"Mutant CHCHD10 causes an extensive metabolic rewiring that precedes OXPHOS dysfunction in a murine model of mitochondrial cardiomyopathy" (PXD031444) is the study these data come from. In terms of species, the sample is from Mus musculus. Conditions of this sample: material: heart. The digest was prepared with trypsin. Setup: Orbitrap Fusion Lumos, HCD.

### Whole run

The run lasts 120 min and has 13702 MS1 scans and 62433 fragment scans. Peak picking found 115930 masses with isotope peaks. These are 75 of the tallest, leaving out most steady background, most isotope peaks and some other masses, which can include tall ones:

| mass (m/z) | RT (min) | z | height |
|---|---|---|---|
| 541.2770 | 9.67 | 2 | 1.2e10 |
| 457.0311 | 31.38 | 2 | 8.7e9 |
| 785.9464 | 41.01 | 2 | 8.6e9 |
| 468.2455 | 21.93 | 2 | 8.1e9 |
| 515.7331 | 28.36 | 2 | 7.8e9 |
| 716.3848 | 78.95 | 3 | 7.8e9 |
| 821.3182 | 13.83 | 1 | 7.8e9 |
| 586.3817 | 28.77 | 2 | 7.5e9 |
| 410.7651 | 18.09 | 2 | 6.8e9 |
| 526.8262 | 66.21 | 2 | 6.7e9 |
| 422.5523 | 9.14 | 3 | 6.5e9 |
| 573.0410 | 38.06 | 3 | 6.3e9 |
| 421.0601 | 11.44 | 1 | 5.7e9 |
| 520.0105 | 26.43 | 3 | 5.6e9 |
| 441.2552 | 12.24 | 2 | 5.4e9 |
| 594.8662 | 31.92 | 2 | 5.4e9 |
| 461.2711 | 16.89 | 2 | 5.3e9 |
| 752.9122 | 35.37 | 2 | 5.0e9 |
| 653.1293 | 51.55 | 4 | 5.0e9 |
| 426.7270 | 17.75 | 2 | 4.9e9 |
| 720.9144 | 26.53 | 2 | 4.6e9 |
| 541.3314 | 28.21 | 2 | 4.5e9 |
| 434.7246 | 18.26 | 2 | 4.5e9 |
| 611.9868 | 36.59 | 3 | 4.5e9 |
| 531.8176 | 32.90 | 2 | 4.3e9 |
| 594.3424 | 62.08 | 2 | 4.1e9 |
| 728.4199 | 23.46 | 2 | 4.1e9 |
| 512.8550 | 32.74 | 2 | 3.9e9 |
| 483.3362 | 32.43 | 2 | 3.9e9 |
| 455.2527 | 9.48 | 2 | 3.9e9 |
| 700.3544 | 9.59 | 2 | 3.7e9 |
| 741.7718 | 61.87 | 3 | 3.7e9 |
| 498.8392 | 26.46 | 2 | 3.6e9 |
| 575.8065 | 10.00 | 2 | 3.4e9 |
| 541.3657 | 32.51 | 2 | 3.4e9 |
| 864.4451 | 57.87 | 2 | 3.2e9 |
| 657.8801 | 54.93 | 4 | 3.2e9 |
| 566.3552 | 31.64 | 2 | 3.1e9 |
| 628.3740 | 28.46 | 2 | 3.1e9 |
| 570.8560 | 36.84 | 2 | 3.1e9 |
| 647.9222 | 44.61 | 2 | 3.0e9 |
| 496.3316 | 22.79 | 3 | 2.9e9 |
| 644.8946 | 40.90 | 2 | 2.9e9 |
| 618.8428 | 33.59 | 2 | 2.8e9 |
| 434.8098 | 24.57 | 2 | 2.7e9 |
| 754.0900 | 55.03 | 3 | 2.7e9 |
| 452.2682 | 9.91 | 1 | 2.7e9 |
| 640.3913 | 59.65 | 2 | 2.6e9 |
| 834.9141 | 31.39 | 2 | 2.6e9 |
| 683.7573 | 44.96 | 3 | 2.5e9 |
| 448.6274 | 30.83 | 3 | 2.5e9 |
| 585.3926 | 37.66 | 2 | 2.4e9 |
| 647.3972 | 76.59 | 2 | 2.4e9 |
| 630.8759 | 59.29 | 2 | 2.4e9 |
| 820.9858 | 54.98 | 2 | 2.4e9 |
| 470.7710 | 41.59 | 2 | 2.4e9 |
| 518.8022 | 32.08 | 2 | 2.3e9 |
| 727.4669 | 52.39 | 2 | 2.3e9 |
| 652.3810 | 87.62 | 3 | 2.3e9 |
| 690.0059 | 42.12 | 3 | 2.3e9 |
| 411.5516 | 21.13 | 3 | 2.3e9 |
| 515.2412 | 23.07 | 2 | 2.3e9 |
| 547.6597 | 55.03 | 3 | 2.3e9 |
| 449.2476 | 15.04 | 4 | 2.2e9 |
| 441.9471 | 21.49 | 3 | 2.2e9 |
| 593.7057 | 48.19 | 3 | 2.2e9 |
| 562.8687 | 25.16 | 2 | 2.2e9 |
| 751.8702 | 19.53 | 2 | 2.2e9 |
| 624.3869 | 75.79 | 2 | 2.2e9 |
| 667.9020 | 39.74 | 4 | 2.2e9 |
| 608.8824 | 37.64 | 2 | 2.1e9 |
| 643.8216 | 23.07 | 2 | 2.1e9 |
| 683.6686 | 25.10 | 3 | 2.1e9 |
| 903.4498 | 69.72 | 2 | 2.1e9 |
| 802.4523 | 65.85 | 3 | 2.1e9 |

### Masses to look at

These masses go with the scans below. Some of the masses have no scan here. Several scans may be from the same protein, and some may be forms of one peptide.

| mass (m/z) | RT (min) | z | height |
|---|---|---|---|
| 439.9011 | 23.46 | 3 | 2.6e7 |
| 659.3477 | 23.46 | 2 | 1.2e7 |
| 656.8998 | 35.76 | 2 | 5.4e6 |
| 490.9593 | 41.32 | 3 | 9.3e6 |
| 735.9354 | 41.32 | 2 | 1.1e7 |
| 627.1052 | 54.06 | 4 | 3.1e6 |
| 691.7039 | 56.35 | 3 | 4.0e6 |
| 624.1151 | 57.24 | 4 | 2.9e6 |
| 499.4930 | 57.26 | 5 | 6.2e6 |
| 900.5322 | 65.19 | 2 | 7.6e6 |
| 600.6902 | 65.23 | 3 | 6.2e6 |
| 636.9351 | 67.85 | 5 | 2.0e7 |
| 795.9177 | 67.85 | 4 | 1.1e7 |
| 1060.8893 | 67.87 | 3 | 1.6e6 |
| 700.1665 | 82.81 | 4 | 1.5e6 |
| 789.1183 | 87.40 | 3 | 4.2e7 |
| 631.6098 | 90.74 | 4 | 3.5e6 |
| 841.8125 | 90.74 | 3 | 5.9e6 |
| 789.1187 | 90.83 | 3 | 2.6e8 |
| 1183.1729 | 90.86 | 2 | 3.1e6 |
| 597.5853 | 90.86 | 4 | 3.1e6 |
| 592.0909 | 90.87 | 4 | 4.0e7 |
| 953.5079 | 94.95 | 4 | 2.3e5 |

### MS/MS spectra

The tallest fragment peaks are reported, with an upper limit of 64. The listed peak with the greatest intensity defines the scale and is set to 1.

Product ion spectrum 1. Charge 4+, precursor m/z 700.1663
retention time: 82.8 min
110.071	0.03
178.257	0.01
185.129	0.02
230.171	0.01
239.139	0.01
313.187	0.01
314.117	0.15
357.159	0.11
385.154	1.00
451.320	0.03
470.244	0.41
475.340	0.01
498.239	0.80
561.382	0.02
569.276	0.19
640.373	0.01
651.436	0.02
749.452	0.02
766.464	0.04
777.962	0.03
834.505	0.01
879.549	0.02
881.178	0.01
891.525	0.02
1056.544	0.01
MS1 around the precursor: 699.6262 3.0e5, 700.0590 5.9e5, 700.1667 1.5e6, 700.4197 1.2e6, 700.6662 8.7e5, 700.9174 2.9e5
Ions assigned: [(451.320, "y1"), (651.436, "y3"), (766.464, "y4"), (879.549, "y5"), (475.340, "b3(2+)"), (561.382, "b5(2+)"), (749.452, "b8(2+)"), (777.962, "b9(2+)"), (834.505, "b10(2+)"), (891.525, "b11(2+)"), (640.373, "b12(3+)"), (110.071, "imm H")]
Peptide matches: {"[TMTpro]-K[TMTpro]VITAFNDGLNHLDSLK[TMTpro]": "90%"}

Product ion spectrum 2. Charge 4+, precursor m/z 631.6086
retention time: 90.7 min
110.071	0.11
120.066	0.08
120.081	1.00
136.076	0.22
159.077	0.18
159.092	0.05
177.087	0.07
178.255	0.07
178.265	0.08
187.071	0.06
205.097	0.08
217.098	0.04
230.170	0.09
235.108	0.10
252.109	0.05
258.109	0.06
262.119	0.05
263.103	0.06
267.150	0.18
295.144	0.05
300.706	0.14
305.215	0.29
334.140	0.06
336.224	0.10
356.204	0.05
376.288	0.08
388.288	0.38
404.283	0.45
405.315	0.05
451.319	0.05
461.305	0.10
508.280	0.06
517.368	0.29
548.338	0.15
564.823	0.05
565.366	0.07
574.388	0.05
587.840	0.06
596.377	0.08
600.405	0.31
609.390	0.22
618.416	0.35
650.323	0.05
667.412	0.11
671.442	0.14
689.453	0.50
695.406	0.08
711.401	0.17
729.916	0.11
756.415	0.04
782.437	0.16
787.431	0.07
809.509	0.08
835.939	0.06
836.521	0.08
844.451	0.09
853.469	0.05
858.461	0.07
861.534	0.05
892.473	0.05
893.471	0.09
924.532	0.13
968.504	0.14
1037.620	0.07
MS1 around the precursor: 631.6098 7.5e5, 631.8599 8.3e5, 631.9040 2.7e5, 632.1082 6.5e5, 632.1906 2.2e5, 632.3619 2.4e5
Ions assigned: [(120.066, "y1"), (177.087, "y2"), (609.390, "y3"), (809.509, "y5"), (924.532, "y6"), (1037.620, "y7"), (587.840, "y8(2+)"), (729.916, "y11(2+)"), (787.431, "y12(2+)"), (844.451, "y13(2+)"), (404.283, "b1"), (517.368, "b2"), (618.416, "b3"), (689.453, "b4"), (836.521, "b5"), (159.077, "y2-H2O"), (835.939, "y13-NH3(2+)"), (600.405, "b3-H2O"), (671.442, "b4-H2O"), (892.473, "b14-H2O(2+)"), (376.288, "a1"), (252.109, "int(NH)"), (262.119, "int(FN)"), (110.071, "imm H"), (120.081, "imm F"), (305.215, "tag ion")]
Peptide matches: {"[TMTpro]-VITAFNDGLNHLDSLK[TMTpro]GT": "99%"}

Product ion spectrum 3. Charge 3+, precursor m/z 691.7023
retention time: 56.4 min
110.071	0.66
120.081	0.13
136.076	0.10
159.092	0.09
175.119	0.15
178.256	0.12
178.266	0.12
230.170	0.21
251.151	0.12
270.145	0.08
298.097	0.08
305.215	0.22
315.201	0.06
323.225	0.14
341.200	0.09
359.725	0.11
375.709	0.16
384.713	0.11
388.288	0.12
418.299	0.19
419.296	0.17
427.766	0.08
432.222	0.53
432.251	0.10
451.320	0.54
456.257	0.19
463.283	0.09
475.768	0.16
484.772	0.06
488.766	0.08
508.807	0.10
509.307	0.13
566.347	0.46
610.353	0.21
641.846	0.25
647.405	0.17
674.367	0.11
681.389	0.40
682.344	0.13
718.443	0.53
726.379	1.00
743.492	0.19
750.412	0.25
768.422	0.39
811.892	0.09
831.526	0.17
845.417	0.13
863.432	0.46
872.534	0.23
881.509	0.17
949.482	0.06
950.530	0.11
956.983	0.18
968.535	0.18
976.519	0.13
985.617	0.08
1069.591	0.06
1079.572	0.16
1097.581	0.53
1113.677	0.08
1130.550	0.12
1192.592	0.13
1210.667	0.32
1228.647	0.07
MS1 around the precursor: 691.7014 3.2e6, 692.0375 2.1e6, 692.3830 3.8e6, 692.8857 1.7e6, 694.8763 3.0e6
Ions assigned: [(451.320, "y1"), (566.347, "y2"), (726.379, "y3"), (863.432, "y4"), (432.222, "y4(2+)"), (976.519, "y5"), (488.766, "y5(2+)"), (1192.592, "y7"), (463.283, "b2"), (610.353, "b3"), (681.389, "b4"), (768.422, "b5"), (881.509, "b6"), (968.535, "b7"), (1097.581, "b8"), (1210.667, "b9"), (674.367, "b10(2+)"), (811.892, "b12(2+)"), (750.412, "b5-H2O"), (950.530, "b7-H2O"), (1079.572, "b8-H2O"), (1069.591, "a8"), (251.151, "int(LH)"), (298.097, "int(HC[Carbamidomethyl])"), (110.071, "imm H"), (120.081, "imm F"), (305.215, "tag ion")]
Peptide matches: {"[TMTpro]-GTFASLSELHC[Carbamidomethyl]DK[TMTpro]": "99%"}

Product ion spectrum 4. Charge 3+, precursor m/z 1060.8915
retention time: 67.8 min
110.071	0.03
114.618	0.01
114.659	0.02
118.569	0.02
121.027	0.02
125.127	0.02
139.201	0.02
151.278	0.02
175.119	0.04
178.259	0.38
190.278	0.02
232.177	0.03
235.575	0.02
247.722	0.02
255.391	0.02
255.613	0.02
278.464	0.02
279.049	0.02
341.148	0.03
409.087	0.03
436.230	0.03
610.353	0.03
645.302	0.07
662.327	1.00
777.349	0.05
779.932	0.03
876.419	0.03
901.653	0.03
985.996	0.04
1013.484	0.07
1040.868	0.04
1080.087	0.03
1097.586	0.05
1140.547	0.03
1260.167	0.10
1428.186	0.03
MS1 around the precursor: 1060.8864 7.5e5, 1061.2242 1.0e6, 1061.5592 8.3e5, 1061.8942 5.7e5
Against scan 3, this peptide measures about 1107.57 Da heavier. Shared peaks include that scan's b3 and b8. Shifted by that mass, divided by the ion's charge: scan 3's y4(2+) to 985.996 (y13(2+) here).
Ions assigned: [(175.119, "y1"), (436.230, "y3"), (662.327, "y5"), (777.349, "y6"), (876.419, "y7"), (1013.484, "y8"), (779.932, "y10(2+)"), (985.996, "y13(2+)"), (610.353, "b3"), (1097.586, "b8"), (1260.167, "b17(2+)"), (645.302, "y5-NH3"), (341.148, "int(PEN)"), (110.071, "imm H")]
Peptide matches: {"[TMTpro]-GTFASLSELHC[Carbamidomethyl]DK[TMTpro]LHVDPENFR": "90%"}

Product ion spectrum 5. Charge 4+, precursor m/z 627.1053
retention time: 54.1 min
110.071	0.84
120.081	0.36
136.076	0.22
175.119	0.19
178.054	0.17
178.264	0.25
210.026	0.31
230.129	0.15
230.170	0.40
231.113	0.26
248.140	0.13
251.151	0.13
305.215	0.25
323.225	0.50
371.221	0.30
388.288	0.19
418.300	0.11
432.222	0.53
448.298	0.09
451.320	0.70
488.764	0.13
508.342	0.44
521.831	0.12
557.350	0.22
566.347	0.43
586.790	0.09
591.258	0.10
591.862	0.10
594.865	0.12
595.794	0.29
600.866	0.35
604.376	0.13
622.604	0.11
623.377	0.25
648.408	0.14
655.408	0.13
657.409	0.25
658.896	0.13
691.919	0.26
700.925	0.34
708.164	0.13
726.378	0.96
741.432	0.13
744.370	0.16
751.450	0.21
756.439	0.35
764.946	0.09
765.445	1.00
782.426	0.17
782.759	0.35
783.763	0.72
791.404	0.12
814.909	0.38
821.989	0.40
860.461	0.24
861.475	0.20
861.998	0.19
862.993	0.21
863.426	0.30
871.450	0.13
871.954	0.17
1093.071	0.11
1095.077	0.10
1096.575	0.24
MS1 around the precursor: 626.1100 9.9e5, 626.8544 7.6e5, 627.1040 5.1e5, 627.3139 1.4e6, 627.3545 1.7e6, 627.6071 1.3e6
Relative to scan 3, the neutral mass is about 432.31 Da heavier. Shared peaks include that scan's y1, y2, y3, y4(2+) and y5(2+).
Ions assigned: [(451.320, "y1"), (566.347, "y2"), (726.378, "y3"), (432.222, "y4(2+)"), (488.764, "y5(2+)"), (448.298, "b3(2+)"), (521.831, "b4(2+)"), (557.350, "b5(2+)"), (600.866, "b6(2+)"), (657.409, "b7(2+)"), (700.925, "b8(2+)"), (765.445, "b9(2+)"), (821.989, "b10(2+)"), (591.862, "b6-H2O(2+)"), (648.408, "b7-H2O(2+)"), (691.919, "b8-H2O(2+)"), (756.439, "b9-H2O(2+)"), (622.604, "prec-H2O(4+)"), (251.151, "int(LH)"), (110.071, "imm H"), (120.081, "imm F"), (305.215, "tag ion")]
Peptide matches: {"[TMTpro]-K[TMTpro]GTFASLSELHC[Carbamidomethyl]DK[TMTpro]": "99%"}

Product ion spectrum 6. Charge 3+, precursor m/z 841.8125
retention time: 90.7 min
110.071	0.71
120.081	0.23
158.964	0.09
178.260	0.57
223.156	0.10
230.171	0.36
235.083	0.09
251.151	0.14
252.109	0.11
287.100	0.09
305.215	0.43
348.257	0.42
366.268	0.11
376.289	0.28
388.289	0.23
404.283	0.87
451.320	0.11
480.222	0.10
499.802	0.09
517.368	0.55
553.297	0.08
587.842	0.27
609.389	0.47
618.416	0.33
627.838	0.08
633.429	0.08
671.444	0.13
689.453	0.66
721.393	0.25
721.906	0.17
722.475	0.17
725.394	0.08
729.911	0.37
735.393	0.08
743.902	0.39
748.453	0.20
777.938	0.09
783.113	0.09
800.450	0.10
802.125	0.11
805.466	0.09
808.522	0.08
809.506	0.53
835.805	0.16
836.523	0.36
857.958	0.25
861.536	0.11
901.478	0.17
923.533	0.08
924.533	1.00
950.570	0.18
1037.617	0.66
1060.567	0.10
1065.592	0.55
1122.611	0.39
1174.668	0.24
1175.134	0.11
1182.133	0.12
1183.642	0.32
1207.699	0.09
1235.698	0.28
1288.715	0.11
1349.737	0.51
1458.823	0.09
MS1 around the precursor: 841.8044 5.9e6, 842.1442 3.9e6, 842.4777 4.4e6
Same neutral mass as scan 2, in a different charge state and at about the same time. Shared peaks include that scan's b4, b5, y3, y5, y6, y7, y8(2+) and y11(2+).
Ions assigned: [(609.389, "y3"), (722.475, "y4"), (809.506, "y5"), (924.533, "y6"), (1037.617, "y7"), (1174.668, "y8"), (587.842, "y8(2+)"), (1288.715, "y9"), (1458.823, "y11"), (729.911, "y11(2+)"), (1060.567, "y17(2+)"), (404.283, "b1"), (517.368, "b2"), (618.416, "b3"), (689.453, "b4"), (836.523, "b5"), (950.570, "b6"), (1065.592, "b7"), (1122.611, "b8"), (1235.698, "b9"), (1349.737, "b10"), (743.902, "b11(2+)"), (800.450, "b12(2+)"), (857.958, "b13(2+)"), (901.478, "b14(2+)"), (671.444, "b4-H2O"), (735.393, "b11-NH3(2+)"), (376.289, "a1"), (808.522, "a5"), (1207.699, "a9"), (835.805, "prec-H2O(3+)"), (223.156, "int(HL-CO)"), (251.151, "int(HL)"), (252.109, "int(NH)"), (287.100, "int(NDG)"), (480.222, "int(NHLD)"), (633.429, "int(SLK[TMTpro])"), (748.453, "int(DSLK[TMTpro])"), (110.071, "imm H"), (120.081, "imm F"), (305.215, "tag ion")]
Peptide matches: {"[TMTpro]-VITAFNDGLNHLDSLK[TMTpro]GT": "99%"}

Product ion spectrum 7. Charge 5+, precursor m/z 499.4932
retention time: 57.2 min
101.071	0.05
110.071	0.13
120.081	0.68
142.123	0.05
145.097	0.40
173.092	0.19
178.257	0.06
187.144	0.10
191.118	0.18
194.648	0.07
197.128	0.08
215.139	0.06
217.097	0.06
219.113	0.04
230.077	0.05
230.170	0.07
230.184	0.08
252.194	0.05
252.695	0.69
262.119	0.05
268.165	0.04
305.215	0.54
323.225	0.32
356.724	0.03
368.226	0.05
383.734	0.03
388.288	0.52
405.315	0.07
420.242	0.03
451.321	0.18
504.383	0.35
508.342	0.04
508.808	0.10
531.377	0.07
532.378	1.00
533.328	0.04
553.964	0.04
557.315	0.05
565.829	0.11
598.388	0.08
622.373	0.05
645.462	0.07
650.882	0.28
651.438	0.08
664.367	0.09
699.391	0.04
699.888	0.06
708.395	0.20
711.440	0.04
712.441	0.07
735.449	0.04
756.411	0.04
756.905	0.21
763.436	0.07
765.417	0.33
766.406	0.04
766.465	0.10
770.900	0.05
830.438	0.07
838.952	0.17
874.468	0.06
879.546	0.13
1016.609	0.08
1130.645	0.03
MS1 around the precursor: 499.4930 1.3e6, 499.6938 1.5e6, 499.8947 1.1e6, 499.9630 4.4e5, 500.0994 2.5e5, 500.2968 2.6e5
Compared with scan 1, this peptide measures about 304.21 Da lighter. The peaks in common include scan 1's y1, y3, y4 and y5.
Ions assigned: [(451.321, "y1"), (651.438, "y3"), (766.465, "y4"), (383.734, "y4(2+)"), (879.546, "y5"), (1016.609, "y6"), (508.808, "y6(2+)"), (1130.645, "y7"), (565.829, "y7(2+)"), (622.373, "y8(2+)"), (650.882, "y9(2+)"), (708.395, "y10(2+)"), (765.417, "y11(2+)"), (838.952, "y12(2+)"), (874.468, "y13(2+)"), (532.378, "b2"), (645.462, "b3"), (557.315, "y7-NH3(2+)"), (699.391, "y10-H2O(2+)"), (699.888, "y10-NH3(2+)"), (756.411, "y11-H2O(2+)"), (756.905, "y11-NH3(2+)"), (830.438, "y12-NH3(2+)"), (405.315, "a1"), (504.383, "a2"), (145.097, "int(TA-CO)"), (173.092, "int(TA)"), (187.144, "int(IT-CO)"), (191.118, "int(AF-CO)"), (197.128, "int(IT-H2O)"), (215.139, "int(IT)"), (219.113, "int(AF)"), (230.077, "int(ND)"), (262.119, "int(FN)"), (110.071, "imm H"), (120.081, "imm F"), (305.215, "tag ion")]
Peptide matches: {"K[TMTpro]VITAFNDGLNHLDSLK[TMTpro]": "99%"}

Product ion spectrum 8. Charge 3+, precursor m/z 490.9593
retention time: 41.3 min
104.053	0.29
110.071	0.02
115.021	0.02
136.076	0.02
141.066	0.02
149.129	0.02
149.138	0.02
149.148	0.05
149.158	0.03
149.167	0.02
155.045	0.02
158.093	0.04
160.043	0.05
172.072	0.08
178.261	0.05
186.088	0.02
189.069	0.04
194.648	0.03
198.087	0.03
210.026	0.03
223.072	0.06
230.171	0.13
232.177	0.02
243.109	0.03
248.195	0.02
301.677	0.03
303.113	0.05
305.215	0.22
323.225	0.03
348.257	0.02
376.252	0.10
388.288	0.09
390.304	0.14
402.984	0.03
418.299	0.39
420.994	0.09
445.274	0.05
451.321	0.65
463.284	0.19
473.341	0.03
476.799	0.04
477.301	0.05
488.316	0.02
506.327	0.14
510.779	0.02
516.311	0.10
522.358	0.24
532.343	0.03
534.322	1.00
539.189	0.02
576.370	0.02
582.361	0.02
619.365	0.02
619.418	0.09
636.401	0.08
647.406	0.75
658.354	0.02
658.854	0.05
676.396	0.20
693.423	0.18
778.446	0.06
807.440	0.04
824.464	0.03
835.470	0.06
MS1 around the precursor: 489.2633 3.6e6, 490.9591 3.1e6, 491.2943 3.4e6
Ions assigned: [(451.321, "y1"), (522.358, "y2"), (636.401, "y3"), (693.423, "y4"), (824.464, "y5"), (376.252, "b1"), (463.284, "b2"), (534.322, "b3"), (647.406, "b4"), (778.446, "b5"), (835.470, "b6"), (676.396, "y4-NH3"), (807.440, "y5-NH3"), (445.274, "b2-H2O"), (516.311, "b3-H2O"), (348.257, "a1"), (506.327, "a3"), (158.093, "int(NA-CO)"), (172.072, "int(GN)"), (186.088, "int(NA)"), (189.069, "int(MG)"), (243.109, "int(GNA)"), (303.113, "int(MGN)"), (104.053, "imm M"), (305.215, "tag ion")]
Peptide matches: {"[TMTpro]-ASAIMGNAK[TMTpro]": "99%"}

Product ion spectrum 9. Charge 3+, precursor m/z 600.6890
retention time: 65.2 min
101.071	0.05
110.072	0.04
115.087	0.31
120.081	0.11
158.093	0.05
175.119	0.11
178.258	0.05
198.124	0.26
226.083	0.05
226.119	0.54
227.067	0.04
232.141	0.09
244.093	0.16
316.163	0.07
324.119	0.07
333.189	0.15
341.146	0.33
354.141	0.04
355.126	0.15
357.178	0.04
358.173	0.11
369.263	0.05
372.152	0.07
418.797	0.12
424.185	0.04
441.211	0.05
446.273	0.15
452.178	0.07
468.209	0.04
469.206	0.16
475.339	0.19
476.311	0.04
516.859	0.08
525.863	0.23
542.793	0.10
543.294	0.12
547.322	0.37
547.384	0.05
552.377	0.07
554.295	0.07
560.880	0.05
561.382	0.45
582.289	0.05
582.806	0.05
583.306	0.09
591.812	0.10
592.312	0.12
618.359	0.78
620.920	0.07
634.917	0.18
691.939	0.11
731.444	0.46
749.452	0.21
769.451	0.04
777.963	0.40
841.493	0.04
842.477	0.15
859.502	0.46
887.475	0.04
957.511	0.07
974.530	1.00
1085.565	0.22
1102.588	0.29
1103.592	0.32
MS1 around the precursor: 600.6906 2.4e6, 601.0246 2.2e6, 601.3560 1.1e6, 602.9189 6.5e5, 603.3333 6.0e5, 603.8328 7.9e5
Relative to scan 1, this peptide measures about 997.59 Da lighter. The peaks in common include scan 1's b3(2+), b5(2+), b8(2+) and b9(2+).
Ions assigned: [(369.263, "b1(2+)"), (418.797, "b2(2+)"), (475.339, "b3(2+)"), (525.863, "b4(2+)"), (561.382, "b5(2+)"), (634.917, "b6(2+)"), (691.939, "b7(2+)"), (749.452, "b8(2+)"), (777.963, "b9(2+)"), (516.859, "b4-H2O(2+)"), (552.377, "b5-H2O(2+)"), (769.451, "b9-NH3(2+)"), (120.081, "imm F")]
Peptide matches: {"[TMTpro]-K[TMTpro]VITAFNDGLN": "99%"}

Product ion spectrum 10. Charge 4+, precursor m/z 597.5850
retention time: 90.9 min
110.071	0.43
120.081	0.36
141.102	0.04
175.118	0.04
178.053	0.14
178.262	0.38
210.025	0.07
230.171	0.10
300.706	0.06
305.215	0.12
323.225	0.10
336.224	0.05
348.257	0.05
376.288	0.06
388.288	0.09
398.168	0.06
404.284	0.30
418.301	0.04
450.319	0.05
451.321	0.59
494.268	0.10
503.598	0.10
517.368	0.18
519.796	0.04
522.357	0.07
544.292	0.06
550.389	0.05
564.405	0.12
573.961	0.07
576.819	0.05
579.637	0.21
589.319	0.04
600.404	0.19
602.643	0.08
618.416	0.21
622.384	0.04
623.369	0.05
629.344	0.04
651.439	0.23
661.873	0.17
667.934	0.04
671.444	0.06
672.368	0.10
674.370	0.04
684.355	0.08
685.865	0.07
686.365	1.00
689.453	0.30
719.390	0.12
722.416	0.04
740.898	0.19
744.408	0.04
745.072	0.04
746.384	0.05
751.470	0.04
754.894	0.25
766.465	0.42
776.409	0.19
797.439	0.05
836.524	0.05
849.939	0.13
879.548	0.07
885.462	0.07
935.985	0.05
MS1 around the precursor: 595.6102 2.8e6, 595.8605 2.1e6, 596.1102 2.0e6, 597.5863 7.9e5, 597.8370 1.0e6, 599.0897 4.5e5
Ions assigned: none made
Peptide matches: not identified

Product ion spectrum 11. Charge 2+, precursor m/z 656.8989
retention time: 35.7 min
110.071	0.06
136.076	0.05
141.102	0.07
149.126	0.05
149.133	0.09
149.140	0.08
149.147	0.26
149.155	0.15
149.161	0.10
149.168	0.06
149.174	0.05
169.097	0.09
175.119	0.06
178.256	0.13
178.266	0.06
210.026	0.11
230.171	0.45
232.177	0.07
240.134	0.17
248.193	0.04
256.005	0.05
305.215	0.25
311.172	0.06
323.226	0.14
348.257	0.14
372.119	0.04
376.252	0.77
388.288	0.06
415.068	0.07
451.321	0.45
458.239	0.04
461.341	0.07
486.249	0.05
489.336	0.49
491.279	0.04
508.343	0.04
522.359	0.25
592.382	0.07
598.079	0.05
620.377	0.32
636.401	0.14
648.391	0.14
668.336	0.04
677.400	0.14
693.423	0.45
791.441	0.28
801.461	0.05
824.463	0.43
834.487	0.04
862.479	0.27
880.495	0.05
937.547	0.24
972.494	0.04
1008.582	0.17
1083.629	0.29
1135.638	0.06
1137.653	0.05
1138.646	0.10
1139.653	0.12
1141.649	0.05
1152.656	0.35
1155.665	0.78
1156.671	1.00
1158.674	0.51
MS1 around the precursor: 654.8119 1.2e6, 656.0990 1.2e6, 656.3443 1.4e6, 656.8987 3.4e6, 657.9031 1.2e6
Compared with scan 8, the neutral mass is about 158.07 Da lighter. Recurring here: scan 8's b1, y1, y2, y3, y4 and y5. Shifted by that mass: scan 8's b4 to 489.336 (b2 here), b5 to 620.377 (b3 here), b6 to 677.400 (b4 here).
Ions assigned: [(451.321, "y1"), (522.359, "y2"), (636.401, "y3"), (693.423, "y4"), (824.463, "y5"), (937.547, "y6"), (376.252, "b1"), (489.336, "b2"), (620.377, "b3"), (677.400, "b4"), (791.441, "b5"), (862.479, "b6"), (348.257, "a1"), (461.341, "a2"), (592.382, "a3"), (834.487, "a6"), (648.391, "prec-NH3(2+)"), (305.215, "tag ion")]
Peptide matches: {"[TMTpro]-AIMGNAK[TMTpro]": "99%"}

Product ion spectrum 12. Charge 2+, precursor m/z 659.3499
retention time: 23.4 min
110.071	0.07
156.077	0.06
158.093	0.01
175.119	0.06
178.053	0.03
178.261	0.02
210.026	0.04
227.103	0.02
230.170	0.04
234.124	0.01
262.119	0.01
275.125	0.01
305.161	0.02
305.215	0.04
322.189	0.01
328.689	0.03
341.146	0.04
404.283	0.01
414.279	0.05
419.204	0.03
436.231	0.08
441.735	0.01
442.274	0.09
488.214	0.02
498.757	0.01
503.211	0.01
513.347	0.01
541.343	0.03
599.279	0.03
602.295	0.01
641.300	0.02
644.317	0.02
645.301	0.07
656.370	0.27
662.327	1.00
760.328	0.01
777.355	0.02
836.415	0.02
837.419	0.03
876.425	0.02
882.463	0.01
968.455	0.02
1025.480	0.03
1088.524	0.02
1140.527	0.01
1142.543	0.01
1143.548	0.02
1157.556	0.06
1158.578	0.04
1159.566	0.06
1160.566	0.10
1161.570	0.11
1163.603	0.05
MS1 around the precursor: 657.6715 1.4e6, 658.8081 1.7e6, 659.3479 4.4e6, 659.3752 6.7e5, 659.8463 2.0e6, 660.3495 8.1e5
Relative to scan 4, the neutral mass is about 1862.97 Da lighter. Recurring here: scan 4's y1, y3, y5, y6 and y7.
Ions assigned: [(175.119, "y1"), (322.189, "y2"), (436.231, "y3"), (662.327, "y5"), (777.355, "y6"), (876.425, "y7"), (442.274, "b1"), (541.343, "b2"), (656.370, "b3"), (882.463, "b5"), (441.735, "b5(2+)"), (498.757, "b6(2+)"), (158.093, "y1-NH3"), (305.161, "y2-NH3"), (419.204, "y3-NH3"), (644.317, "y5-H2O"), (645.301, "y5-NH3"), (760.328, "y6-NH3"), (414.279, "a1"), (513.347, "a2"), (227.103, "int(PE)"), (234.124, "int(NF-CO)"), (262.119, "int(NF)"), (341.146, "int(PEN)"), (488.214, "int(PENF)"), (110.071, "imm H"), (305.215, "tag ion")]
Peptide matches: {"[TMTpro]-HVDPENFR": "99%"}

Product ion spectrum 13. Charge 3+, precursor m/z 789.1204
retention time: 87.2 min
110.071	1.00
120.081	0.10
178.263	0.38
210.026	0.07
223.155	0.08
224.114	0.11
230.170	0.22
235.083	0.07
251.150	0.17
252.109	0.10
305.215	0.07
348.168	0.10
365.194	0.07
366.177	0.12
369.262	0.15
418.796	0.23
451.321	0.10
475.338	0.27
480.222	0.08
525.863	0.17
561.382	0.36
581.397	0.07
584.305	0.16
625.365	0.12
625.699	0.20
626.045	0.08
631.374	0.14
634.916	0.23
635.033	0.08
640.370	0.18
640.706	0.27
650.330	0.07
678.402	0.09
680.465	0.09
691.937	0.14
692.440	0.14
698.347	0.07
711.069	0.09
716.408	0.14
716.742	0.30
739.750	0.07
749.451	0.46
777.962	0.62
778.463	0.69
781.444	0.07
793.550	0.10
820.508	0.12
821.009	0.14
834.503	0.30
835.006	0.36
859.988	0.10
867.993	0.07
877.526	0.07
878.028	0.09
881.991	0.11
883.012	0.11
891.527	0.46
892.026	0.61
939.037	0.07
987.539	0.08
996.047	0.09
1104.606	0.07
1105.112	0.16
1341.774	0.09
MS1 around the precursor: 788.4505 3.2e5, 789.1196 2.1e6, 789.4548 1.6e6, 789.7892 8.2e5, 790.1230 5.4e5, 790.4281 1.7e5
Compared with scan 1, the neutral mass is about 432.30 Da lighter. Shared peaks include scan 1's b3(2+), b5(2+), b8(2+), b9(2+), b10(2+) and b11(2+).
Ions assigned: [(584.305, "y5"), (698.347, "y6"), (369.262, "b1(2+)"), (418.796, "b2(2+)"), (475.338, "b3(2+)"), (525.863, "b4(2+)"), (561.382, "b5(2+)"), (634.916, "b6(2+)"), (691.937, "b7(2+)"), (749.451, "b8(2+)"), (777.962, "b9(2+)"), (834.503, "b10(2+)"), (891.527, "b11(2+)"), (883.012, "b11-NH3(2+)"), (223.155, "int(HL-CO)"), (224.114, "int(NH-CO)"), (251.150, "int(HL)"), (252.109, "int(NH)"), (365.194, "int(LNH)"), (366.177, "int(HLD)"), (480.222, "int(NHLD)"), (110.071, "imm H"), (120.081, "imm F"), (305.215, "tag ion"), (692.440, "b7(2+) M+1"), (778.463, "b9(2+) M+1"), (835.006, "b10(2+) M+1"), (892.026, "b11(2+) M+1")]
Peptide matches: {"[TMTpro]-K[TMTpro]VITAFNDGLNHLDSL": "99%"}

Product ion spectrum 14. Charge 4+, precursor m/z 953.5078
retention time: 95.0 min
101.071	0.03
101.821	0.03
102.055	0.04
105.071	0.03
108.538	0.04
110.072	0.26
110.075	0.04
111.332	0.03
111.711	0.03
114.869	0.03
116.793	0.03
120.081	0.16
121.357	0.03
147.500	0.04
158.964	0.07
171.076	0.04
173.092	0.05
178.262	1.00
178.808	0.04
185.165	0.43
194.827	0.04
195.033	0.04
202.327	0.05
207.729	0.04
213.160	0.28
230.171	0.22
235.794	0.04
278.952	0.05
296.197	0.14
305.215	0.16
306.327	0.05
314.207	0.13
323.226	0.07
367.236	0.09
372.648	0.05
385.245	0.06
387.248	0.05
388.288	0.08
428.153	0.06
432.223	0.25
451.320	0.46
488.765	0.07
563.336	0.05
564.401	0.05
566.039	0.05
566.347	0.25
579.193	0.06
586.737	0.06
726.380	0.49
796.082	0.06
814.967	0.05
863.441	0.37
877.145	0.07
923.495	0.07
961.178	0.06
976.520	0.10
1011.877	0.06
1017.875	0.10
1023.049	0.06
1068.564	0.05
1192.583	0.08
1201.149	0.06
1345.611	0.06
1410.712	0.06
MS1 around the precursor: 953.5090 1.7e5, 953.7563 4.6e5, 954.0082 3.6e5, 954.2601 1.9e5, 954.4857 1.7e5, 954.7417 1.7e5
Compared with scan 5, the neutral mass is about 1305.61 Da heavier. Recurring here: that scan's y1, y2, y3, y4(2+) and y5(2+).
Ions assigned: [(451.320, "y1"), (566.347, "y2"), (726.380, "y3"), (863.441, "y4"), (432.223, "y4(2+)"), (976.520, "y5"), (488.765, "y5(2+)"), (1201.149, "y16(2+)"), (877.145, "y18(3+)"), (213.160, "b2"), (314.207, "b3"), (385.245, "b4"), (1410.712, "b13"), (296.197, "b3-H2O"), (367.236, "b4-H2O"), (185.165, "a2"), (173.092, "int(TA)"), (102.055, "imm E"), (110.072, "imm H"), (120.081, "imm F"), (305.215, "tag ion")]
Peptide matches: {"VITAFNDGLNHLDSLK[TMTpro]GTFASLSELHC[Carbamidomethyl]DK[TMTpro]": "90%"}

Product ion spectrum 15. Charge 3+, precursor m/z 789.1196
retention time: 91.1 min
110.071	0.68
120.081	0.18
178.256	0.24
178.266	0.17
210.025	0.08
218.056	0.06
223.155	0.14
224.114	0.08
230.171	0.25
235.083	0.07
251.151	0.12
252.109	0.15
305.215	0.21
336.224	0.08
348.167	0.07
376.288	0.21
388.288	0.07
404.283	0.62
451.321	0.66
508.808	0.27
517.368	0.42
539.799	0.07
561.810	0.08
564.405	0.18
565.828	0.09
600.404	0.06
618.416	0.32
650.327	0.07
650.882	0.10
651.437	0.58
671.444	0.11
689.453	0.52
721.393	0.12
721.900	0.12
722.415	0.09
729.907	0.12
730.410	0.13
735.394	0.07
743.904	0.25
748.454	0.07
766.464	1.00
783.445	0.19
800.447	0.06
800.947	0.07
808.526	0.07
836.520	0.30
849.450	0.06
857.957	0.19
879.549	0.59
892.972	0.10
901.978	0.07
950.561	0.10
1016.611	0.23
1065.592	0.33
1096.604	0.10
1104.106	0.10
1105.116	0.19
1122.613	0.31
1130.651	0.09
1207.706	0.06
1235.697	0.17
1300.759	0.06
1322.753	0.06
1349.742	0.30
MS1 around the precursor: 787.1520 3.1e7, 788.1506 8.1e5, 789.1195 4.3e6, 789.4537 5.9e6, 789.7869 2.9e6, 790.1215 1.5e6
Compared with scan 7, this peptide measures about 128.09 Da lighter. Shared peaks include that scan's y3, y4, y5, y6, y6(2+), y7, y7(2+) and y9(2+). Shifted by that mass: scan 7's b2 to 404.283 (b1 here), b3 to 517.368 (b2 here).
Ions assigned: [(451.321, "y1"), (564.405, "y2"), (651.437, "y3"), (766.464, "y4"), (879.549, "y5"), (1016.611, "y6"), (508.808, "y6(2+)"), (1130.651, "y7"), (565.828, "y7(2+)"), (1300.759, "y9"), (650.882, "y9(2+)"), (404.283, "b1"), (517.368, "b2"), (618.416, "b3"), (689.453, "b4"), (836.520, "b5"), (950.561, "b6"), (1065.592, "b7"), (1122.613, "b8"), (1235.697, "b9"), (1349.742, "b10"), (743.904, "b11(2+)"), (800.447, "b12(2+)"), (857.957, "b13(2+)"), (748.454, "y4-H2O"), (600.404, "b3-H2O"), (671.444, "b4-H2O"), (735.394, "b11-NH3(2+)"), (849.450, "b13-NH3(2+)"), (376.288, "a1"), (808.526, "a5"), (1207.706, "a9"), (783.445, "prec-NH3(3+)"), (223.155, "int(HL-CO)"), (224.114, "int(NH-CO)"), (251.151, "int(HL)"), (252.109, "int(NH)"), (110.071, "imm H"), (120.081, "imm F"), (305.215, "tag ion"), (800.947, "b12(2+) M+1")]
Peptide matches: {"[TMTpro]-VITAFNDGLNHLDSLK[TMTpro]": "99%"}

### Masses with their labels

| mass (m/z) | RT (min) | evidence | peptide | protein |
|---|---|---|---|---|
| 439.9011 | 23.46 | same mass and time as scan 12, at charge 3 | [TMTpro]-HVDPENFR | Hbb-b1 (or a close relative) |
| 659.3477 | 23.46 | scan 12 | [TMTpro]-HVDPENFR | Hbb-b1 (or a close relative) |
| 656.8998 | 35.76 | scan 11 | [TMTpro]-AIMGNAK[TMTpro] | Hbb-b1 (or a close relative) |
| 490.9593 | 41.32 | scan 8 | [TMTpro]-ASAIMGNAK[TMTpro] | Hbb-b1 (or a close relative) |
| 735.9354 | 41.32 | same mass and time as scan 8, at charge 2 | [TMTpro]-ASAIMGNAK[TMTpro] | Hbb-b1 (or a close relative) |
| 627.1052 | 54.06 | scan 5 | [TMTpro]-K[TMTpro]GTFASLSELHC[Carbamidomethyl]DK[TMTpro] | Hbb-b1 (or a close relative) |
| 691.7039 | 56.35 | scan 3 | [TMTpro]-GTFASLSELHC[Carbamidomethyl]DK[TMTpro] | Hbb-b1 (or a close relative) |
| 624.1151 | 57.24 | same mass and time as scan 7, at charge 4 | K[TMTpro]VITAFNDGLNHLDSLK[TMTpro] | Hbb-b1 (or a close relative) |
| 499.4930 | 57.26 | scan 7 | K[TMTpro]VITAFNDGLNHLDSLK[TMTpro] | Hbb-b1 (or a close relative) |
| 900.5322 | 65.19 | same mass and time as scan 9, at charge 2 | [TMTpro]-K[TMTpro]VITAFNDGLN | Hbb-b1 (or a close relative) |
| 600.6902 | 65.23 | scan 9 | [TMTpro]-K[TMTpro]VITAFNDGLN | Hbb-b1 (or a close relative) |
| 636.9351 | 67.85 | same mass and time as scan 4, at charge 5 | [TMTpro]-GTFASLSELHC[Carbamidomethyl]DK[TMTpro]LHVDPENFR | Hbb-b1 (or a close relative) |
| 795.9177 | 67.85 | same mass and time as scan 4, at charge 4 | [TMTpro]-GTFASLSELHC[Carbamidomethyl]DK[TMTpro]LHVDPENFR | Hbb-b1 (or a close relative) |
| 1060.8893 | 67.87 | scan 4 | [TMTpro]-GTFASLSELHC[Carbamidomethyl]DK[TMTpro]LHVDPENFR | Hbb-b1 (or a close relative) |
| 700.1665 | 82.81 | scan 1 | [TMTpro]-K[TMTpro]VITAFNDGLNHLDSLK[TMTpro] | Hbb-b1 (or a close relative) |
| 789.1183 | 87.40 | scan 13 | [TMTpro]-K[TMTpro]VITAFNDGLNHLDSL | Hbb-b1 (or a close relative) |
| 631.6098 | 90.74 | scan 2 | [TMTpro]-VITAFNDGLNHLDSLK[TMTpro]GT | Hbb-b1 (or a close relative) |
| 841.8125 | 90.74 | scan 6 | [TMTpro]-VITAFNDGLNHLDSLK[TMTpro]GT | Hbb-b1 (or a close relative) |
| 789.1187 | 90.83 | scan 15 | [TMTpro]-VITAFNDGLNHLDSLK[TMTpro] | Hbb-b1 (or a close relative) |
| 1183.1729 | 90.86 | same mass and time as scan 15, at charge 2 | [TMTpro]-VITAFNDGLNHLDSLK[TMTpro] | Hbb-b1 (or a close relative) |
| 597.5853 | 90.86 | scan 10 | unassigned | - |
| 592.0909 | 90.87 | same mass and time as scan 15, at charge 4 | [TMTpro]-VITAFNDGLNHLDSLK[TMTpro] | Hbb-b1 (or a close relative) |
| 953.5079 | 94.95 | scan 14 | VITAFNDGLNHLDSLK[TMTpro]GTFASLSELHC[Carbamidomethyl]DK[TMTpro] | Hbb-b1 (or a close relative) |

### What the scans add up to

- Scans 1, 2, 3, 4, 5, 6, 7, 8, 9, 11, 12, 13, 14 and 15: 12 peptides of Hemoglobin subunit beta-1 (Hbb-b1, P02088). These scans cover residues 52-60 and 67-105 of its 147 residues. 4 of the peptides could also come from a close relative.